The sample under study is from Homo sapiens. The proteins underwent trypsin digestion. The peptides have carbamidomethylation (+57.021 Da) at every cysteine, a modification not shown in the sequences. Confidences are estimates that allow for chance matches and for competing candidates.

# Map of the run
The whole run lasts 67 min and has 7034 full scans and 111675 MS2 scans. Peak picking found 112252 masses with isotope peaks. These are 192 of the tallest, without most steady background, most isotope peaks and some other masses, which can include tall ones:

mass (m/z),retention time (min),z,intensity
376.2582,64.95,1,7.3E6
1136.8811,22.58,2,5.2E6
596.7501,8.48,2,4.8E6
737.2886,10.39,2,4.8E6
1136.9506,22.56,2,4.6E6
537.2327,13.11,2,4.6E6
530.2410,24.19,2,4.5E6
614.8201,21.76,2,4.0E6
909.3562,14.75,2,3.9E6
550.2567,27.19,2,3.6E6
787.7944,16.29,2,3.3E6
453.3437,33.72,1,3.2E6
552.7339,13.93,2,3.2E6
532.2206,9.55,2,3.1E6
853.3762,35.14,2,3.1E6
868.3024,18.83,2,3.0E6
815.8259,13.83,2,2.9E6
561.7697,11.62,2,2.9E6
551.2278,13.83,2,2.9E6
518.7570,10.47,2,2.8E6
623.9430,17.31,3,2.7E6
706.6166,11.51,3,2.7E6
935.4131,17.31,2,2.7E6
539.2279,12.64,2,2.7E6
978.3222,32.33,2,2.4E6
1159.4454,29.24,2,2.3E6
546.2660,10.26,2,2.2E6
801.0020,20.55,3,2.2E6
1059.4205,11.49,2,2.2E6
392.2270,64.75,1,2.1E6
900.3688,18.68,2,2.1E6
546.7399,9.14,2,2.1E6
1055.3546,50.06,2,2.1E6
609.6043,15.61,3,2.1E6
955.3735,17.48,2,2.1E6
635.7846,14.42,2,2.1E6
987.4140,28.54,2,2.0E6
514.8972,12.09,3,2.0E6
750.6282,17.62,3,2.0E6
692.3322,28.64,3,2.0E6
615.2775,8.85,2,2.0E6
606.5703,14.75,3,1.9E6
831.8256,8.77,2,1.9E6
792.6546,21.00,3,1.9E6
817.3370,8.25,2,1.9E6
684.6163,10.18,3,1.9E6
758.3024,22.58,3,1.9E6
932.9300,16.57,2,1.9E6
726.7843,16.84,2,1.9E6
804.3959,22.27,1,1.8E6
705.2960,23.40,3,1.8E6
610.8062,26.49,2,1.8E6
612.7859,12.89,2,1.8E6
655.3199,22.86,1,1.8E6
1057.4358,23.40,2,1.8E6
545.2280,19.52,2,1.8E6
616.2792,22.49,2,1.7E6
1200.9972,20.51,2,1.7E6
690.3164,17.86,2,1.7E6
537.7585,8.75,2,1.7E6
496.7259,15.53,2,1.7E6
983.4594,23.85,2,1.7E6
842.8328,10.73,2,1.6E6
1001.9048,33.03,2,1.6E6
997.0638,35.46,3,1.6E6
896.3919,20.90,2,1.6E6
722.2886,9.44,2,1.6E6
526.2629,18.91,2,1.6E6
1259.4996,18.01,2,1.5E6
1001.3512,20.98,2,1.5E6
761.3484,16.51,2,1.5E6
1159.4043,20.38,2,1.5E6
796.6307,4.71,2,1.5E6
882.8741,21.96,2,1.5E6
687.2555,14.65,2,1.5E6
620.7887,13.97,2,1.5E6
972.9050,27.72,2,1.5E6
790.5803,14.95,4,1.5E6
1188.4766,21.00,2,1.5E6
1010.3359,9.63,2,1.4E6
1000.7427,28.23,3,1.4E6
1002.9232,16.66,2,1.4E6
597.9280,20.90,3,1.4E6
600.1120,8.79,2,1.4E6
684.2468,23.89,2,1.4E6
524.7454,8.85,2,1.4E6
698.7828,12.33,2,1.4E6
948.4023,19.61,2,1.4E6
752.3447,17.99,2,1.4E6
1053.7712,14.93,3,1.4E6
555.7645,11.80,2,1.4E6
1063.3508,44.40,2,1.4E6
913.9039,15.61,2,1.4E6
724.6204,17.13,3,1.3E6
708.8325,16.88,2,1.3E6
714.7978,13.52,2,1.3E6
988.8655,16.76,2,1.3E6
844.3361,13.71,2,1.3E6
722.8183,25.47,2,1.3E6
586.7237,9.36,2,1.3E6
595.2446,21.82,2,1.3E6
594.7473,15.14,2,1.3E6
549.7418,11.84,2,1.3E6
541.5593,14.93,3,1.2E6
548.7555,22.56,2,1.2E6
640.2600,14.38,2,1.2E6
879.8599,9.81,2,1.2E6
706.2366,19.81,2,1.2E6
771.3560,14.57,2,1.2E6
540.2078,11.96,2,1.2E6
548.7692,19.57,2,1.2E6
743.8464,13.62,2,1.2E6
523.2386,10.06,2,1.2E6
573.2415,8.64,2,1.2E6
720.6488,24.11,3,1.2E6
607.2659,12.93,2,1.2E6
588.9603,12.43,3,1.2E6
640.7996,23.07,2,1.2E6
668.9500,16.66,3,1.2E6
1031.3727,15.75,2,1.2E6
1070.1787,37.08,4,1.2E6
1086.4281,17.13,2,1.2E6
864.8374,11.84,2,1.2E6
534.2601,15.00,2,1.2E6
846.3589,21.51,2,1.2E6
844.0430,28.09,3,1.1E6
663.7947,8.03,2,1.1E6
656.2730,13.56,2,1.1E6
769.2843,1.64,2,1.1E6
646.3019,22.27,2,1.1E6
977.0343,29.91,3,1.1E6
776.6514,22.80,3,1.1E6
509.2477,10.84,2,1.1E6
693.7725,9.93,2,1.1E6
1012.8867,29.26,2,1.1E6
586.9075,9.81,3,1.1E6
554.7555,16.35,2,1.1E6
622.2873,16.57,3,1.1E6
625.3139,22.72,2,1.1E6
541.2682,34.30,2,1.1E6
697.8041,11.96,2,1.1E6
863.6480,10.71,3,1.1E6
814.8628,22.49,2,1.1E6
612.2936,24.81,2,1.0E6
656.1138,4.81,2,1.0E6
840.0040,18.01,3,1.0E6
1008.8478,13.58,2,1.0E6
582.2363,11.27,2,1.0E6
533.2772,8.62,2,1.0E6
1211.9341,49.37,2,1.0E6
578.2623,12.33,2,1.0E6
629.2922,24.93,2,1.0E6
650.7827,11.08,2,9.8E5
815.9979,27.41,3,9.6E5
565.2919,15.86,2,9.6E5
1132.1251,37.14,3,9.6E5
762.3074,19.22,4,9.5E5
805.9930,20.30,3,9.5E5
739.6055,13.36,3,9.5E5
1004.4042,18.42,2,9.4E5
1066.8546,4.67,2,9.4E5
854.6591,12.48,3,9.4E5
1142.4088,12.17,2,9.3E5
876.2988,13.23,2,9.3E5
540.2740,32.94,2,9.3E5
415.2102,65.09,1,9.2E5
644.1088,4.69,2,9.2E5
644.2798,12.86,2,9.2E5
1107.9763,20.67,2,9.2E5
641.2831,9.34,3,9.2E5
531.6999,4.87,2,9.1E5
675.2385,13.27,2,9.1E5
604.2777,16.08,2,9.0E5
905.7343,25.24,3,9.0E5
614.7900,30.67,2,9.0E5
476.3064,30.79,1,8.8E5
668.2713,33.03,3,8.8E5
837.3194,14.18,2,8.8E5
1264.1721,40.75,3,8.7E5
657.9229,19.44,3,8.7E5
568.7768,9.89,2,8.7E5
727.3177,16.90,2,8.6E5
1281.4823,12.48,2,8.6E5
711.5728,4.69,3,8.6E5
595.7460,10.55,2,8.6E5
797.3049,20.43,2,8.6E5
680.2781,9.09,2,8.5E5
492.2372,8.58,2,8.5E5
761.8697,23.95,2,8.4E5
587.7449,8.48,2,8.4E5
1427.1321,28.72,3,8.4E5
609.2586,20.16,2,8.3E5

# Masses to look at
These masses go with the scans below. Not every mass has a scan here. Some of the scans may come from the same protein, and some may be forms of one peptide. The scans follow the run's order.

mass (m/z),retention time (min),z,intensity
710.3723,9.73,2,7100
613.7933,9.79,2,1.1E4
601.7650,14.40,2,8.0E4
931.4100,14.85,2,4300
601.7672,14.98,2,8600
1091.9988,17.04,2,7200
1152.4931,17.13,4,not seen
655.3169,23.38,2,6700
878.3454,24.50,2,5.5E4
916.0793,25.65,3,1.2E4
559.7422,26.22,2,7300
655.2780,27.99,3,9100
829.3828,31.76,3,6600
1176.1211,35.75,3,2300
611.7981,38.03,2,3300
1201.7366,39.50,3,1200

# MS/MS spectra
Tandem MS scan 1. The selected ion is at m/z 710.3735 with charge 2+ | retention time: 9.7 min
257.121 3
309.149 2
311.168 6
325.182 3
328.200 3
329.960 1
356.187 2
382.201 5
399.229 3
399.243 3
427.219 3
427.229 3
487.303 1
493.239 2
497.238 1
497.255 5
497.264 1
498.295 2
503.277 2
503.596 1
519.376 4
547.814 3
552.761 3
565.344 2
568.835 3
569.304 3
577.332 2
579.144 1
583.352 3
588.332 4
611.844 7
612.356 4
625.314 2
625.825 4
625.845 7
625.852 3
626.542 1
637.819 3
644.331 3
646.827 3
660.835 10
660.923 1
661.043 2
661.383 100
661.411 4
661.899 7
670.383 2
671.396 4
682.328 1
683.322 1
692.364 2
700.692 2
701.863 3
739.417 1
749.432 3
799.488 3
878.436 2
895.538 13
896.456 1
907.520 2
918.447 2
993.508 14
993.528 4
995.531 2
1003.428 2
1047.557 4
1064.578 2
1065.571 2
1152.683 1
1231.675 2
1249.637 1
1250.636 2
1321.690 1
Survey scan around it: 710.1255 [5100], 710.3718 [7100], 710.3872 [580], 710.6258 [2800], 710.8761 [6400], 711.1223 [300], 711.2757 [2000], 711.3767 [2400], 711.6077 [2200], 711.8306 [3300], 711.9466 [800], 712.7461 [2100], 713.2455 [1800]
Peak annotations:
896.456 → y8
993.508 → y9 +P
497.264 → y9++
1249.637 → y13
625.314 → y13++
660.835 → y14++ +A
356.187 → b5
427.229 → b6 +A
739.417 → b9 +PSK
583.352 → y6-H3PO4
878.436 → y8-H2O
895.538 → y9-H3PO4
547.814 → y12-H3PO4++
611.844 → y14-H3PO4++
1047.557 → b13-H3PO4
588.332 → b14-H3PO4++
661.383 → p-H3PO4++
701.863 → p-NH3++
1250.636 → y13 M+1
Peptide candidates:
- VAGGAAPSKPAS[Phospho]AKK - 0.85
- VAGGAAPS[Phospho]KPASAKK - 0.15
Same sequence; the site is what is uncertain.
From: Nucleolar and coiled-body phosphoprotein 1 (NOLC1, Q14978)

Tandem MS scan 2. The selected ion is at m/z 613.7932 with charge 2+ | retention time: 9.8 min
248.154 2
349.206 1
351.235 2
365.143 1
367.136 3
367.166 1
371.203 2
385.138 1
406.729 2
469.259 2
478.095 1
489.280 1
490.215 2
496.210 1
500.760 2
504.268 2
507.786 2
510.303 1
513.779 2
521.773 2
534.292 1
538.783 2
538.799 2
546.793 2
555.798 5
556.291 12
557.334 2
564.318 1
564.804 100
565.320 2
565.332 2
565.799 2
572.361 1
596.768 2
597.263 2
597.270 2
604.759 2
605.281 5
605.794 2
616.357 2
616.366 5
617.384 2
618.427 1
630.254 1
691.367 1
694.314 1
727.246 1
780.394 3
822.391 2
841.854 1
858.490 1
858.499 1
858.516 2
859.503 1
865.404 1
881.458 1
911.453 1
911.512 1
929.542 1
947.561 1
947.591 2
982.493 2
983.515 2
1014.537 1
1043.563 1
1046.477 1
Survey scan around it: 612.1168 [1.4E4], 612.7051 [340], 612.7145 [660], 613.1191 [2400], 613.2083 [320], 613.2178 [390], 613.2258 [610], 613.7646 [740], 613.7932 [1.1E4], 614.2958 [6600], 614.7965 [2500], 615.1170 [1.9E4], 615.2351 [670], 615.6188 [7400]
Peak annotations:
349.206 → y3 +TTK
616.366 → y6 +PAV
858.499 → y8 +NK
490.215 → b9++
507.786 → y10-H3PO4++
780.394 → b8-H3PO4
881.458 → b9-H3PO4
982.493 → b10-H3PO4
564.804 → p-H3PO4++
605.281 → p-NH3++
Peptide candidates:
- NS[Phospho]SNKPAVTTK - 0.65
- NSS[Phospho]NKPAVTTK - 0.35
Same sequence; the site is what is uncertain.
From: Nucleolar and coiled-body phosphoprotein 1 (NOLC1, Q14978)

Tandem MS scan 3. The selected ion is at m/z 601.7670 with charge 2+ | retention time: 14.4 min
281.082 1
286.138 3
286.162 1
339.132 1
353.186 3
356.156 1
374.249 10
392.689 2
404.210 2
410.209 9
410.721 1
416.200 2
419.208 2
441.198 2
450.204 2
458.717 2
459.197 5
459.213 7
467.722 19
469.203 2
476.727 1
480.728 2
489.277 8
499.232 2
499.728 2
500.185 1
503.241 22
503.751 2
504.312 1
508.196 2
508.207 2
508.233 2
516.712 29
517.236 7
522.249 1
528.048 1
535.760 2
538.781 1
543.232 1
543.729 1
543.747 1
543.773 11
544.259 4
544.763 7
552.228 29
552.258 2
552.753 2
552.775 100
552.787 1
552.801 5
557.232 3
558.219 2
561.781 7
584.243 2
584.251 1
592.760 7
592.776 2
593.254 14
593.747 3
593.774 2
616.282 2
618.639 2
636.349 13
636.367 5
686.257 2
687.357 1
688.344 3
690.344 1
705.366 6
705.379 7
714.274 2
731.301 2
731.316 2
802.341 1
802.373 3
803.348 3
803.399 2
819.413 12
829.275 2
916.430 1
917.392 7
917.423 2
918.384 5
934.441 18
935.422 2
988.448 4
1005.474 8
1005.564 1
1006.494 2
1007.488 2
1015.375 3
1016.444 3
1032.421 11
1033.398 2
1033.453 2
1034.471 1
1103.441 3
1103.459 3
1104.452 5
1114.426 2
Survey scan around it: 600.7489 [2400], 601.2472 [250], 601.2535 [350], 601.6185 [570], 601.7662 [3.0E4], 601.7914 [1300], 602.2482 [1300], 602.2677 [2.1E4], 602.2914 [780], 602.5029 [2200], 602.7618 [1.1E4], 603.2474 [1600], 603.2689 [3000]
Peak annotations:
374.249 → y3 +AKR
489.277 → y4 +D
636.349 → y5 +F
803.348 → y6 +S[Phospho]
917.392 → y7 +N
459.197 → y7++
1032.421 → y8 +D
516.712 → y8++
1103.459 → y9 +A
552.228 → y9++
286.138 → b3 +VAD
829.275 → b7
705.366 → y6-H3PO4
353.186 → y6-H3PO4++
819.413 → y7-H3PO4
410.209 → y7-H3PO4++
934.441 → y8-H3PO4
1015.375 → y8-NH3
467.722 → y8-H3PO4++
508.196 → y8-NH3++
1005.474 → y9-H3PO4
503.241 → y9-H3PO4++
543.232 → y9-H2O++
469.203 → b5-H3PO4
616.282 → b6-H3PO4
731.301 → b7-H3PO4
802.341 → b8-H3PO4
552.775 → p-H3PO4++
592.760 → p-H2O++
593.254 → p-NH3++
543.729 → y9-H2O++ M+1
Peptide candidates:
- VADNS[Phospho]FDAKR - 0.99
From: Nucleolar and coiled-body phosphoprotein 1 (NOLC1, Q14978)

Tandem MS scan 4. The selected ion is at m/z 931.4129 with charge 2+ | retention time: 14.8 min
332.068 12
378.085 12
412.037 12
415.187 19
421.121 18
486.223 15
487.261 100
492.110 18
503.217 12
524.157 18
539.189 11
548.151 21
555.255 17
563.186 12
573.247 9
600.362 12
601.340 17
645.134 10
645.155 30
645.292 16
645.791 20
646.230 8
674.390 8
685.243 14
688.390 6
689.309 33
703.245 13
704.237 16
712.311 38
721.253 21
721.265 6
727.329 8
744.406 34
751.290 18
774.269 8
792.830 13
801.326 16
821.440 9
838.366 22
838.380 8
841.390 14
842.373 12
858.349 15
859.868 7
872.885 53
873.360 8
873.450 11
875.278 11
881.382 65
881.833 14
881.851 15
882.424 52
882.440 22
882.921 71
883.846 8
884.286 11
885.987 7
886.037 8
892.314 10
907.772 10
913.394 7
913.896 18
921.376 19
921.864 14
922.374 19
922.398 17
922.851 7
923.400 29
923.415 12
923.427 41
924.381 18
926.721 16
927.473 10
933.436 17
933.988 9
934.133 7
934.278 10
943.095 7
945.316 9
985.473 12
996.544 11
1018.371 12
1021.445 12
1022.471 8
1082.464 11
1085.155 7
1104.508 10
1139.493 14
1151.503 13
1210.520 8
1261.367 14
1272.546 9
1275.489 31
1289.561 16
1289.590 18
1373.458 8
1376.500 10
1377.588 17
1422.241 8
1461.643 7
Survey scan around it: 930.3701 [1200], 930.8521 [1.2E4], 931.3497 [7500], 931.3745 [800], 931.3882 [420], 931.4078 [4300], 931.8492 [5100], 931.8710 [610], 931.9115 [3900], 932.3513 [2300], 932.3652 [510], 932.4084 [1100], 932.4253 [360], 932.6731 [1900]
Peak annotations:
712.311 → y5
924.381 → y7 +PD
1021.445 → y8 +P
1289.561 → y11 +PGN
645.292 → y11++
838.380 → y15++
415.187 → b4
486.223 → b5 +A
573.247 → b6 +S
727.329 → b8 +PG
858.349 → b16++
539.189 → y4-NH3
1272.546 → y11-NH3
1289.590 → b13-NH3
882.424 → p-H3PO4++
922.398 → p-H2O++
645.791 → y11++ M+1
882.921 → p-H3PO4++ M+1
Peptide candidates:
- ADVEASPGNPPDRQNS[Phospho]K - 0.99
From: Transmembrane protein 51 (TMEM51, Q9NW97)

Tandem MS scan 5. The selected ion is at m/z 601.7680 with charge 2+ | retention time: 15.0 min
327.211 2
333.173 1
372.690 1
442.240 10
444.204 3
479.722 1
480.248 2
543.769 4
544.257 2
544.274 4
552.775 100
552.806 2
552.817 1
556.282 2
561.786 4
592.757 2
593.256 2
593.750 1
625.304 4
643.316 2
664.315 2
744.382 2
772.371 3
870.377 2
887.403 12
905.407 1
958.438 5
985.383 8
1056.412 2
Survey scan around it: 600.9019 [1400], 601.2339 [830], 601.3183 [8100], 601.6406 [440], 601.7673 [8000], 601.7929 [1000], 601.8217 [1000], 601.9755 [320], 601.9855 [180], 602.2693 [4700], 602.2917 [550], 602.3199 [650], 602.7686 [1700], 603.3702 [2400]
Peak annotations:
333.173 → y3 +DAK
480.248 → y4 +F
327.211 → b3 +RVA
442.240 → b4 +D
556.282 → b5 +N
985.383 → b8 +S[Phospho]FD
1056.412 → b9 +A
625.304 → b6-H3PO4
772.371 → b7-H3PO4
887.403 → b8-H3PO4
444.204 → b8-H3PO4++
958.438 → b9-H3PO4
479.722 → b9-H3PO4++
552.775 → p-H3PO4++
592.757 → p-H2O++
593.256 → p-NH3++
Peptide candidates:
- RVADNS[Phospho]FDAK - 0.99
From: Nucleolar and coiled-body phosphoprotein 1 (NOLC1, Q14978)

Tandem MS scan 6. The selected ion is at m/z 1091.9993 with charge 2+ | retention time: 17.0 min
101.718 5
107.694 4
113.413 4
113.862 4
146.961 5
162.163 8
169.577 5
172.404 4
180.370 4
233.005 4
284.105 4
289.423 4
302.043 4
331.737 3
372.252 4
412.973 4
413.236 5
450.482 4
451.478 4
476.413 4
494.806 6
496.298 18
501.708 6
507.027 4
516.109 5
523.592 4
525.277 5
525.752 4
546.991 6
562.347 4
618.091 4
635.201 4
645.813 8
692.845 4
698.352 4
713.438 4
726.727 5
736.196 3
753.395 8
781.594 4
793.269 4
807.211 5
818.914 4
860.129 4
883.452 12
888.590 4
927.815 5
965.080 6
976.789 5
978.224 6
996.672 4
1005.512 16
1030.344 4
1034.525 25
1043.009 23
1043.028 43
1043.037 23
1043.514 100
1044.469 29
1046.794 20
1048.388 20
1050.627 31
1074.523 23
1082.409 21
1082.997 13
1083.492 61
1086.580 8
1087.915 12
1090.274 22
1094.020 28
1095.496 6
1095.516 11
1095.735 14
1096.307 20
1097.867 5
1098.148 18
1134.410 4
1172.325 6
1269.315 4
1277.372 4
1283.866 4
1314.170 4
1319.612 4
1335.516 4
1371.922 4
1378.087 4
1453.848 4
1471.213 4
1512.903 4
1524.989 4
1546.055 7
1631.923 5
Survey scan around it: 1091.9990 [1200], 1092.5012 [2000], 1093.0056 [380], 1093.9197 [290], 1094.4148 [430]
Peak annotations:
1005.512 → y8
496.298 → b4
753.395 → b6 +QE
1043.009 → p-H3PO4++
1082.997 → p-H2O++
1083.492 → p-NH3++
Peptide candidates:
- RPNKQEES[Phospho]ES[Phospho]PVERPLK - 0.60
From: SRSF protein kinase 1 (SRPK1, Q96SB4), if the peptide is right

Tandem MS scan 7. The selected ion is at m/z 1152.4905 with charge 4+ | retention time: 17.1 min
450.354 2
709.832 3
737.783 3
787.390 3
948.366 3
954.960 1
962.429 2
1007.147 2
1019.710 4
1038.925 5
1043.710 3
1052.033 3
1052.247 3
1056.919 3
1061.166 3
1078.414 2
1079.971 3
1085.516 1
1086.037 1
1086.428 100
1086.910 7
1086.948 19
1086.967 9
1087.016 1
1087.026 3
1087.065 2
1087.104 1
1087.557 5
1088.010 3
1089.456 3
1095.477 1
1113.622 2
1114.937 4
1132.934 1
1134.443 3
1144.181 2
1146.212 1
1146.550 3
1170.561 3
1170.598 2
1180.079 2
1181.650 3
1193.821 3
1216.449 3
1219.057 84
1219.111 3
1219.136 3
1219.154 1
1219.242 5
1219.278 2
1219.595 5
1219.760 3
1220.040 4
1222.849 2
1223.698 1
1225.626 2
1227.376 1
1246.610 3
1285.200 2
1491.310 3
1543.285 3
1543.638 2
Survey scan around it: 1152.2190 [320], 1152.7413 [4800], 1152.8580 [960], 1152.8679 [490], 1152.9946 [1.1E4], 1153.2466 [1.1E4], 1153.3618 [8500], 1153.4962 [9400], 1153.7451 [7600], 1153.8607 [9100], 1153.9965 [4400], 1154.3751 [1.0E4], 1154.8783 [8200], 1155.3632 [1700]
Peak annotations: none made
Peptide candidates: not identified

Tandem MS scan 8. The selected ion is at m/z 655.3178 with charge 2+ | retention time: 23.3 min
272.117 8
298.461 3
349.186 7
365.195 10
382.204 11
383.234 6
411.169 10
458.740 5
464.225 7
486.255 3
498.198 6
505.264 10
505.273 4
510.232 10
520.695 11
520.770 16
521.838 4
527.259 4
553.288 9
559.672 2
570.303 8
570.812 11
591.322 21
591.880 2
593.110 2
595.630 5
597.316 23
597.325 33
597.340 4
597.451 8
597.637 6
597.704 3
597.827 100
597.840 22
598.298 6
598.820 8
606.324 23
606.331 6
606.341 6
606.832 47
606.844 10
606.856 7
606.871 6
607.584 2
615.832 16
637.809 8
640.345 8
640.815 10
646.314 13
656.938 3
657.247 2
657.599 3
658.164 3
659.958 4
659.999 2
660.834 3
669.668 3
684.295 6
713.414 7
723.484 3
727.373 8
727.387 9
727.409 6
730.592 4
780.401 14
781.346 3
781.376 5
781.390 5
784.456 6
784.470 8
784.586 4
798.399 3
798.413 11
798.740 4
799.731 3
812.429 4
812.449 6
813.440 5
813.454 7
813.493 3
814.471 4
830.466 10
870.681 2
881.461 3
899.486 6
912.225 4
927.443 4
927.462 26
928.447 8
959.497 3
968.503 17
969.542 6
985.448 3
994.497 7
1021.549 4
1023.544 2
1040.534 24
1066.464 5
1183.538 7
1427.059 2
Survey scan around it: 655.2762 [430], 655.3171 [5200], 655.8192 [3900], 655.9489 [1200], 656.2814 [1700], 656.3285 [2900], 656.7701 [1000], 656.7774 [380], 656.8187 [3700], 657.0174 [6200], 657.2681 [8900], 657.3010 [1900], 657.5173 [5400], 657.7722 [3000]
Peak annotations:
411.169 → y3 +S[Phospho]PK
498.198 → y4 +S
684.295 → y6 +SV
985.448 → y9 +PFG
812.449 → b8
899.486 → b9 +S
1066.464 → b10 +S[Phospho]
570.812 → y11-H3PO4++
881.461 → b9-H2O
968.503 → b10-H3PO4
784.456 → a8
606.331 → p-H3PO4++
646.314 → p-H2O++
Peptide candidates:
- APRPFGSVSS[Phospho]PK - 0.90
From: PDZ and LIM domain protein 5 (PDLIM5, Q96HC4)

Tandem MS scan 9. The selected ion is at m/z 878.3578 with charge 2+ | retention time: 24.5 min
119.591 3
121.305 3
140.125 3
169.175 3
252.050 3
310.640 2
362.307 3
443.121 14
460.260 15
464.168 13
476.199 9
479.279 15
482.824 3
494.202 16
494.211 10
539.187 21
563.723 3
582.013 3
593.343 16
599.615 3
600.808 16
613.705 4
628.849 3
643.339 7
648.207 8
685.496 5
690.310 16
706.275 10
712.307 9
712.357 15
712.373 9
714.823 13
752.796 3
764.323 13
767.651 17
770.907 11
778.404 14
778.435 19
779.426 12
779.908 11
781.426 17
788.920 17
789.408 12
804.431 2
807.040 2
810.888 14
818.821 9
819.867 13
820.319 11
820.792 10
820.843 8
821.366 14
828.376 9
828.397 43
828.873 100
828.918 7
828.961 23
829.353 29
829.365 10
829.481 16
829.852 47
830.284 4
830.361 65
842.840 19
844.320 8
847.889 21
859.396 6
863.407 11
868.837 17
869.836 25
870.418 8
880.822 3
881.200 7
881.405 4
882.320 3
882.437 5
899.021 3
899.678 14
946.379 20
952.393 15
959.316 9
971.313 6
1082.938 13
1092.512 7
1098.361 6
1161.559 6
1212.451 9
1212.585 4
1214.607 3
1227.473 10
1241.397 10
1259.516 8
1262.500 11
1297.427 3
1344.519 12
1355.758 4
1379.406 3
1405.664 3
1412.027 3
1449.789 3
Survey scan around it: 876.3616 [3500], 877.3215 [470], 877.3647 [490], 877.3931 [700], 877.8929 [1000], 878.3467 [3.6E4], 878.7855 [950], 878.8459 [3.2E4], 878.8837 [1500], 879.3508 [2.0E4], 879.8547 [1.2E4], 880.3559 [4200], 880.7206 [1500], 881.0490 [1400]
Peak annotations:
712.357 → y6
1262.500 → y11
494.211 → b4
706.275 → b6 +PD
820.319 → b7 +N
1212.451 → b11
690.310 → y13-H3PO4++
476.199 → b4-H2O
946.379 → b9-H3PO4
829.365 → p-H3PO4++
869.836 → p-NH3++
Peptide candidates:
- MFTNPDNGS[Phospho]PAMTHR - 0.90
From: Electrogenic sodium bicarbonate cotransporter 1 (SLC4A4, Q9Y6R1)

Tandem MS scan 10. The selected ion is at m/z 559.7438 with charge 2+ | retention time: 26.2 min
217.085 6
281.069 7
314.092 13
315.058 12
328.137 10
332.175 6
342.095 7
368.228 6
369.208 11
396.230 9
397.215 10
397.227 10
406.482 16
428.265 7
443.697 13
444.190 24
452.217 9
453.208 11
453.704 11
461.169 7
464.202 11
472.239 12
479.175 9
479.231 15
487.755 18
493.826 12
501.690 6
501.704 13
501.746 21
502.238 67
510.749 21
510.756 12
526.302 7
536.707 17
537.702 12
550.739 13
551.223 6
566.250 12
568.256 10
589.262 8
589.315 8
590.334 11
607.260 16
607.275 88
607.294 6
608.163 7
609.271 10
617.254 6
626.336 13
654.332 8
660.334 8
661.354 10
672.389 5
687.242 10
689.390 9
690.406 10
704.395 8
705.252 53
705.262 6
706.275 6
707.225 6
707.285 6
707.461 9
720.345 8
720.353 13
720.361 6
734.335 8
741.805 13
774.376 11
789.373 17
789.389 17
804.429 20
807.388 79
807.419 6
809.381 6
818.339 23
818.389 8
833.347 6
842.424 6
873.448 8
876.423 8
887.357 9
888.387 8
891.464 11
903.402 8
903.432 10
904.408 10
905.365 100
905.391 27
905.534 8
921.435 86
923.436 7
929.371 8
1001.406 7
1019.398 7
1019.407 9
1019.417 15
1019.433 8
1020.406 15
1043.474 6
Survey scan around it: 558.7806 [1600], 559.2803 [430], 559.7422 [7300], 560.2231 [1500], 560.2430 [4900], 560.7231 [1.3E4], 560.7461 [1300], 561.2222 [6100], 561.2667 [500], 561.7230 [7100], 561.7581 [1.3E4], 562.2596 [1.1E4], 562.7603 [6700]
Peak annotations:
315.058 → y2 +S[Phospho]E
705.252 → y5 +KFD
818.339 → y6 +I
905.365 → y7 +S
1019.407 → y8 +N
689.390 → b6
804.429 → b7 +D
217.085 → y2-H3PO4
479.175 → y4-H3PO4
607.275 → y5-H3PO4
687.242 → y5-H2O
720.353 → y6-H3PO4
807.388 → y7-H3PO4
887.357 → y7-H2O
921.435 → y8-H3PO4
1001.406 → y8-H2O
501.690 → y8-NH3++
396.230 → b4-H2O
397.215 → b4-NH3
873.448 → b8-H3PO4
510.756 → p-H3PO4++
550.739 → p-H2O++
551.223 → p-NH3++
Peptide candidates:
- VNSIKFDS[Phospho]E - 0.99
From: Nucleolar and coiled-body phosphoprotein 1 (NOLC1, Q14978)

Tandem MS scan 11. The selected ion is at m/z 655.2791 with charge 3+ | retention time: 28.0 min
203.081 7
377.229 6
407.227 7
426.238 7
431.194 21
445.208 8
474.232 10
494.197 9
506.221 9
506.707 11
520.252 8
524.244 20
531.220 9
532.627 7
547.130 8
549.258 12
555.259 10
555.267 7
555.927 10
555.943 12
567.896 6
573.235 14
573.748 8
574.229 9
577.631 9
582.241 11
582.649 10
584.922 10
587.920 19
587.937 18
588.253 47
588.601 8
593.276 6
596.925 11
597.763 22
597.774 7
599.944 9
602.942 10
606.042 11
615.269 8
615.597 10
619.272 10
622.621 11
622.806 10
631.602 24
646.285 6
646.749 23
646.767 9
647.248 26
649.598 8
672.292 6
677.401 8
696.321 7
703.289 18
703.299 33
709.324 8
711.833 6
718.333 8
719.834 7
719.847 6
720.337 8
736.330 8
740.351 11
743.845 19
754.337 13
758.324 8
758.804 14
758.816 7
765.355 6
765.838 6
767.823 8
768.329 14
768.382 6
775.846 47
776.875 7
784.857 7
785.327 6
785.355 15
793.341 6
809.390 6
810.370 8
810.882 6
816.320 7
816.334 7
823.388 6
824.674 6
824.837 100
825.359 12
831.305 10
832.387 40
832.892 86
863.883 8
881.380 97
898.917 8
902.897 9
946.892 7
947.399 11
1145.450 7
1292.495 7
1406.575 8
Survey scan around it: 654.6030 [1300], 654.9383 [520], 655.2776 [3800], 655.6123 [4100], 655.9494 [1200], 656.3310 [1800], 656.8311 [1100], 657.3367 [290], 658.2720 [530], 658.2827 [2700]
Peak annotations:
549.258 → y5
494.197 → y8++ +S[Phospho]RD
1145.450 → y10 +GT
573.235 → y10++
1292.495 → y11 +M[Oxidation]
646.749 → y11++
703.289 → y12++ +L
824.837 → y14++ +DQ
881.380 → y15++ +L
587.920 → y15+++
946.892 → y16++ +M
631.602 → y16+++
203.081 → b2 +AM
431.194 → b4 +LD
474.232 → y4-H2O
646.285 → y6-H2O
445.208 → y8-H3PO4++
524.244 → y10-H3PO4++
597.763 → y11-H3PO4++
718.333 → y13-H3PO4++
758.324 → y13-H2O++
758.804 → y13-NH3++
775.846 → y14-H3PO4++
816.320 → y14-NH3++
832.387 → y15-H3PO4++
622.621 → p-H3PO4+++
649.598 → p-NH3+++
647.248 → y11++ M+1
947.399 → y16++ M+1
Peptide candidates:
- AMLDQLM[Oxidation]GTS[Phospho]RDGDTTR - 0.55
- AMLDQLM[Oxidation]GTSRDGDT[Phospho]TR - 0.20
- AMLDQLM[Oxidation]GTSRDGDTT[Phospho]R - 0.20
Same sequence; the site is what is uncertain.
From: Putative RNA-binding protein Luc7-like 2 (LUC7L2, Q9Y383)

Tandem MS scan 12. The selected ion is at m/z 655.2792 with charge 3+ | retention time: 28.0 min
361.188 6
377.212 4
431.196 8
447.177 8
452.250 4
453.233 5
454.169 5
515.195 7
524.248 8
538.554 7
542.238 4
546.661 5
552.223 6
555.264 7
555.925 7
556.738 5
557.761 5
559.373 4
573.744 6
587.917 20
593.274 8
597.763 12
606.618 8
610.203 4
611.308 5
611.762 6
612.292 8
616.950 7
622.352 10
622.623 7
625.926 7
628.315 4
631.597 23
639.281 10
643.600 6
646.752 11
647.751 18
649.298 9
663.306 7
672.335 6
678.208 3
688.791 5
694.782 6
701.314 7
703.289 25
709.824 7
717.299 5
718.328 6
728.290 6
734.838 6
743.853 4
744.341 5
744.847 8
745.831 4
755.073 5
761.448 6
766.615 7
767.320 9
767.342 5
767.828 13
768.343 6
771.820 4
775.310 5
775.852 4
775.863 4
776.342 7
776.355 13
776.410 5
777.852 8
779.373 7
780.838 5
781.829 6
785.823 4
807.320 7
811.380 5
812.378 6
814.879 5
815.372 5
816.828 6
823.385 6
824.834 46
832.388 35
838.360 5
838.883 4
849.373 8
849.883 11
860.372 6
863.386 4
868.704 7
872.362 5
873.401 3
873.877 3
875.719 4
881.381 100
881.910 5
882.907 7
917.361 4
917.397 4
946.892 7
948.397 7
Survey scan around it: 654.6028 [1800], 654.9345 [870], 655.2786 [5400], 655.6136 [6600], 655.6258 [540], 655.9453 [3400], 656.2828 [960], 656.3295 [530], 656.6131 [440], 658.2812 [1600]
Peak annotations:
377.212 → y3 +TTR
646.752 → y11++
703.289 → y12++ +L
767.320 → y13++ +Q
824.834 → y14++ +D
881.381 → y15++ +L
587.917 → y15+++
946.892 → y16++ +M
631.597 → y16+++
431.196 → b4
672.335 → b6 +QL
524.248 → y10-H3PO4++
597.763 → y11-H3PO4++
694.782 → y12-NH3++
718.328 → y13-H3PO4++
775.852 → y14-H3PO4++
832.388 → y15-H3PO4++
849.373 → y15-CH4SO++
872.362 → y15-H2O++
728.290 → b13-NH3++
622.623 → p-H3PO4+++
767.828 → y13++ M+1
Peptide candidates:
- AMLDQLM[Oxidation]GTS[Phospho]RDGDTTR - 0.50
- AMLDQLM[Oxidation]GT[Phospho]SRDGDTTR - 0.20
- AMLDQLM[Oxidation]GTSRDGDT[Phospho]TR - 0.15
- AMLDQLM[Oxidation]GTSRDGDTT[Phospho]R - 0.10
Same sequence; the site is what is uncertain.
From: Putative RNA-binding protein Luc7-like 2 (LUC7L2, Q9Y383)

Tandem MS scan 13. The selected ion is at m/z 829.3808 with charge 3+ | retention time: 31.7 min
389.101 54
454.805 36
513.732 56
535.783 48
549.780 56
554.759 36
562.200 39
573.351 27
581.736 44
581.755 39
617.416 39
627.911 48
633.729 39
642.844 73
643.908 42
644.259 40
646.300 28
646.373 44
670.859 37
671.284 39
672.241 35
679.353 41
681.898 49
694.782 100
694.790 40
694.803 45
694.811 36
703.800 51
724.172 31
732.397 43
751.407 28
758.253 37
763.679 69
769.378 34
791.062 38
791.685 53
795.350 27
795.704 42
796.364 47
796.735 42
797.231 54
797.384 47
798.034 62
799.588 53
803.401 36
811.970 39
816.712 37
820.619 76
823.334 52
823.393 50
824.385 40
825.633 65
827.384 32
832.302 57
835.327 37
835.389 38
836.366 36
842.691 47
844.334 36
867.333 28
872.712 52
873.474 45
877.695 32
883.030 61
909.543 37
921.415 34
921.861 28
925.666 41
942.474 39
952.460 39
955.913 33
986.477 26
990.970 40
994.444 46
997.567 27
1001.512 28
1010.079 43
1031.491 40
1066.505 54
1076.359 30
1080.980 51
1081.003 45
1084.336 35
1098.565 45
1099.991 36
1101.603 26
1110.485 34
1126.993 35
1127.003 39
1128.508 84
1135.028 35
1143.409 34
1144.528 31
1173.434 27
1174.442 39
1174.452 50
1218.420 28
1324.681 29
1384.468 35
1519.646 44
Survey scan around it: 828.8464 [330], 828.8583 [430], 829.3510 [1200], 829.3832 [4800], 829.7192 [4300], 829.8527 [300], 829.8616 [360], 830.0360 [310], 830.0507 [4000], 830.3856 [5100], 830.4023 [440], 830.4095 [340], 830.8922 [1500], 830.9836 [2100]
Peak annotations:
646.300 → y6
1001.512 → y9 +ELL
1098.565 → y10 +P
549.780 → y10++
1324.681 → y12 +PE
1144.528 → y20++
795.704 → y21+++ +P
671.284 → b6
827.384 → b7 +R
581.736 → b10++ +PAS[Phospho]
694.790 → b12++ +PE
1127.003 → b20++
1031.491 → y19-H3PO4++
796.735 → p-H3PO4+++
823.393 → p-H2O+++
Peptide candidates:
- TPQPCSRPAS[Phospho]PEPELLPEADSK - 0.90
From: Kinesin-like protein KIF1A (KIF1A, Q12756)

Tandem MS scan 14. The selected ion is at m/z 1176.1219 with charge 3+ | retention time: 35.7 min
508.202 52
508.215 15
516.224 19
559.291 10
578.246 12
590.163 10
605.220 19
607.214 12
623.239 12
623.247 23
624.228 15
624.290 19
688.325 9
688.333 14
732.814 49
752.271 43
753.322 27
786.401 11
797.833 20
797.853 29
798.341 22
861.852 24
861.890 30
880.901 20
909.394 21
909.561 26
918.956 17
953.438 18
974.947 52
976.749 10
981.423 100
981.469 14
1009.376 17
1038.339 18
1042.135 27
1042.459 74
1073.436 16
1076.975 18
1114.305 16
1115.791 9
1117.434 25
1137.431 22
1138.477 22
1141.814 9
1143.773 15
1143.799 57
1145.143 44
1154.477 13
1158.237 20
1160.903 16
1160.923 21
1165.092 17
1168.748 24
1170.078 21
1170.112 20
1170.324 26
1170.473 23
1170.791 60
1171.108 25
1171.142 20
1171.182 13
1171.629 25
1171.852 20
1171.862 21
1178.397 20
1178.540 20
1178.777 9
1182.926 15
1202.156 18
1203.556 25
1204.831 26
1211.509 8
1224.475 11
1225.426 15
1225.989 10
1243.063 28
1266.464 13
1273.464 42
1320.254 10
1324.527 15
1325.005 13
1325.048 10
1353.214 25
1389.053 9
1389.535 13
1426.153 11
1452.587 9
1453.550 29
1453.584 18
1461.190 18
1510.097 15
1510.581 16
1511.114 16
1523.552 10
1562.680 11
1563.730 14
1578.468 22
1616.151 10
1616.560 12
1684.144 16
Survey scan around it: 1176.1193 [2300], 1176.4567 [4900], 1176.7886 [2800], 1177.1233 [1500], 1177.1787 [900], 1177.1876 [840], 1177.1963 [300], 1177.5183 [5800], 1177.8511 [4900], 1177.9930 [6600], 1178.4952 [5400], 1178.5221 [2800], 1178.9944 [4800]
Peak annotations:
508.202 → y4
623.239 → y5 +D
752.271 → y6 +E
1009.376 → y8 +EQ
1578.468 → y13
753.322 → b8
981.423 → b10 +DL
732.814 → b14++
861.852 → b16++ +EE
974.947 → b18++ +IL
1452.587 → b26++
1510.097 → b27++ +D
605.220 → y5-H2O
909.394 → b17-H2O++
953.438 → a10
1170.112 → p-H2O+++
Peptide candidates:
- GSAPHSESDLPEQEEEILGS[Phospho]DDDEQEDPNDY - 0.90
From: SRSF protein kinase 1 (SRPK1, Q96SB4)

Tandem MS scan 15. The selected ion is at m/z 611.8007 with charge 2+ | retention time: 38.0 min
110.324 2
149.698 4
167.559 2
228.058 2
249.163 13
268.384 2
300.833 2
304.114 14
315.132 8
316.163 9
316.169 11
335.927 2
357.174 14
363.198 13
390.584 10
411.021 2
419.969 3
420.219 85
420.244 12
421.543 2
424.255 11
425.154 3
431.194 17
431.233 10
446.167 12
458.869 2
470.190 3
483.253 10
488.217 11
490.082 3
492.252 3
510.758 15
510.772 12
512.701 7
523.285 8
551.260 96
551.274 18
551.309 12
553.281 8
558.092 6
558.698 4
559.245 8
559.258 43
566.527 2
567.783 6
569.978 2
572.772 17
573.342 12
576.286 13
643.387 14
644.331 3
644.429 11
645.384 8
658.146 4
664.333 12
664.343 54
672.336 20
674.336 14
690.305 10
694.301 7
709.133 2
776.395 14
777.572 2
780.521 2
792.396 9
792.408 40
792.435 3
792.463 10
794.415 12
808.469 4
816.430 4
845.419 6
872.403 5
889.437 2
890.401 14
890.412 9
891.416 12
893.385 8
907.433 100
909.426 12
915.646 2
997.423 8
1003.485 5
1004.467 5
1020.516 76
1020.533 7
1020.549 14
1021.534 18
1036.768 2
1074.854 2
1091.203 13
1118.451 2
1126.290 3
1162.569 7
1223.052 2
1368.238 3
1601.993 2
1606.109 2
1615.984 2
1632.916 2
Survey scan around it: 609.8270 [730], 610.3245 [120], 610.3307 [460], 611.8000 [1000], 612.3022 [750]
Peak annotations:
363.198 → y3 +TSR
420.219 → y4 +G
551.260 → y5 +M
664.343 → y6 +L
792.408 → y7 +Q
907.433 → y8 +D
1020.516 → y9 +L
510.758 → y9++
576.286 → y10++ +M
316.169 → b3 +AML
431.194 → b4 +D
559.258 → b5 +Q
672.336 → b6 +L
890.401 → y8-NH3
1003.485 → y9-NH3
357.174 → internal LDQ
488.217 → internal MLDQ
Peptide candidates:
- AMLDQLMGTSR - 0.99
From: Putative RNA-binding protein Luc7-like 2 (LUC7L2, Q9Y383)

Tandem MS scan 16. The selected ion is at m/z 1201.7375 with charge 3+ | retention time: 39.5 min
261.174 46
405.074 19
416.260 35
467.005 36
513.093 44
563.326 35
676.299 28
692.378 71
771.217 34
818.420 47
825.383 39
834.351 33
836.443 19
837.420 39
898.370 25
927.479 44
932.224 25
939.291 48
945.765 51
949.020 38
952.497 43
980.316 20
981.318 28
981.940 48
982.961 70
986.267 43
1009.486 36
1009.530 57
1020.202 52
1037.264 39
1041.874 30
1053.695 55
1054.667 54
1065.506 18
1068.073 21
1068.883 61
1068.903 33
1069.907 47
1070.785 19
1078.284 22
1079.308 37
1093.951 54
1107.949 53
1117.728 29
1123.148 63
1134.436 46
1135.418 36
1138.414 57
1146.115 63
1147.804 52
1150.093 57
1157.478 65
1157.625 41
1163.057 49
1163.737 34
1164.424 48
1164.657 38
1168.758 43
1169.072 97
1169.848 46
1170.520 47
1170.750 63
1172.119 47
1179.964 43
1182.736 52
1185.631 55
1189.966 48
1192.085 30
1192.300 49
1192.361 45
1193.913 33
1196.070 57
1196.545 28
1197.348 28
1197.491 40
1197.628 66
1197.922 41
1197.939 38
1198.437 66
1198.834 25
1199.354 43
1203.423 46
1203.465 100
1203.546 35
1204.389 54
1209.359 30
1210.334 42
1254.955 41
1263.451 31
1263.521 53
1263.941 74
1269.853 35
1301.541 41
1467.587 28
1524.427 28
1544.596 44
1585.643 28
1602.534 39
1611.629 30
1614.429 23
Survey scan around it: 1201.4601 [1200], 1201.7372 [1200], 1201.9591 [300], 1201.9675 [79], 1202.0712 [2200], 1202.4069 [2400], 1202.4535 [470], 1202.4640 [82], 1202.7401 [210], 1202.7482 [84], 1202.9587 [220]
Peak annotations:
416.260 → y3 +LQR
563.326 → y4 +F
692.378 → y5 +E
836.443 → y7 +GS
1065.506 → y10 +GGD
1196.545 → y11 +M
1068.903 → y21++
1197.939 → y23++ +EE
1263.451 → y24++ +M
1078.284 → b9
1524.427 → b13
818.420 → y7-H2O
898.370 → y18-H3PO4++
1254.955 → y24-NH3++
980.316 → b9-H3PO4
1169.072 → p-H3PO4+++
1196.070 → p-NH3+++
1198.437 → y23++ M+1
Peptide candidates:
- S[Phospho]DDTSDDDFMEEGGEEDGGS[Phospho]DGMGGDGSEFLQR - 0.50
- SDDTS[Phospho]DDDFMEEGGEEDGGS[Phospho]DGMGGDGSEFLQR - 0.20
- SDDT[Phospho]SDDDFMEEGGEEDGGS[Phospho]DGMGGDGSEFLQR - 0.10
- S[Phospho]DDTSDDDFMEEGGEEDGGSDGMGGDGS[Phospho]EFLQR - 0.05
Same sequence; the site is what is uncertain.
From: Protein HEXIM1 (HEXIM1, O94992)

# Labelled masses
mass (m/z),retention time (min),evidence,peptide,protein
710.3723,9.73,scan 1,VAGGAAPSKPAS[Phospho]AKK (site uncertain),NOLC1
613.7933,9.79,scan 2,NS[Phospho]SNKPAVTTK (site uncertain),NOLC1
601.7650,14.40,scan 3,VADNS[Phospho]FDAKR,NOLC1
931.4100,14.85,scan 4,ADVEASPGNPPDRQNS[Phospho]K,TMEM51
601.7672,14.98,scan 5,RVADNS[Phospho]FDAK,NOLC1
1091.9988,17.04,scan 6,RPNKQEES[Phospho]ES[Phospho]PVERPLK (uncertain),"SRPK1, if the peptide is right"
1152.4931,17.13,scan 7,unlabelled,-
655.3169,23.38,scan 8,APRPFGSVSS[Phospho]PK,PDLIM5
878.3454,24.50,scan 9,MFTNPDNGS[Phospho]PAMTHR,SLC4A4
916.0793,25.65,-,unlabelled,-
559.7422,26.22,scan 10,VNSIKFDS[Phospho]E,NOLC1
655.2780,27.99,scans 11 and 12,AMLDQLM[Oxidation]GTS[Phospho]RDGDTTR (site uncertain),LUC7L2
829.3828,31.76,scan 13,TPQPCSRPAS[Phospho]PEPELLPEADSK,KIF1A
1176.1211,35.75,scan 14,GSAPHSESDLPEQEEEILGS[Phospho]DDDEQEDPNDY,SRPK1
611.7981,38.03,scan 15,AMLDQLMGTSR,LUC7L2
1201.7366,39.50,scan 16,S[Phospho]DDTSDDDFMEEGGEEDGGS[Phospho]DGMGGDGSEFLQR (site uncertain),HEXIM1

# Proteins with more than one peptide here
- Scans 1, 2, 3, 5 and 10: 5 peptides of Nucleolar and coiled-body phosphoprotein 1 (NOLC1, Q14978). These scans cover residues 386-396, 497-511, 638-648 and 691-699 of its 699 residues.
- Scans 11, 12 and 15: 2 peptides of Putative RNA-binding protein Luc7-like 2 (LUC7L2, Q9Y383). These scans cover residues 9-25 of its 392 residues.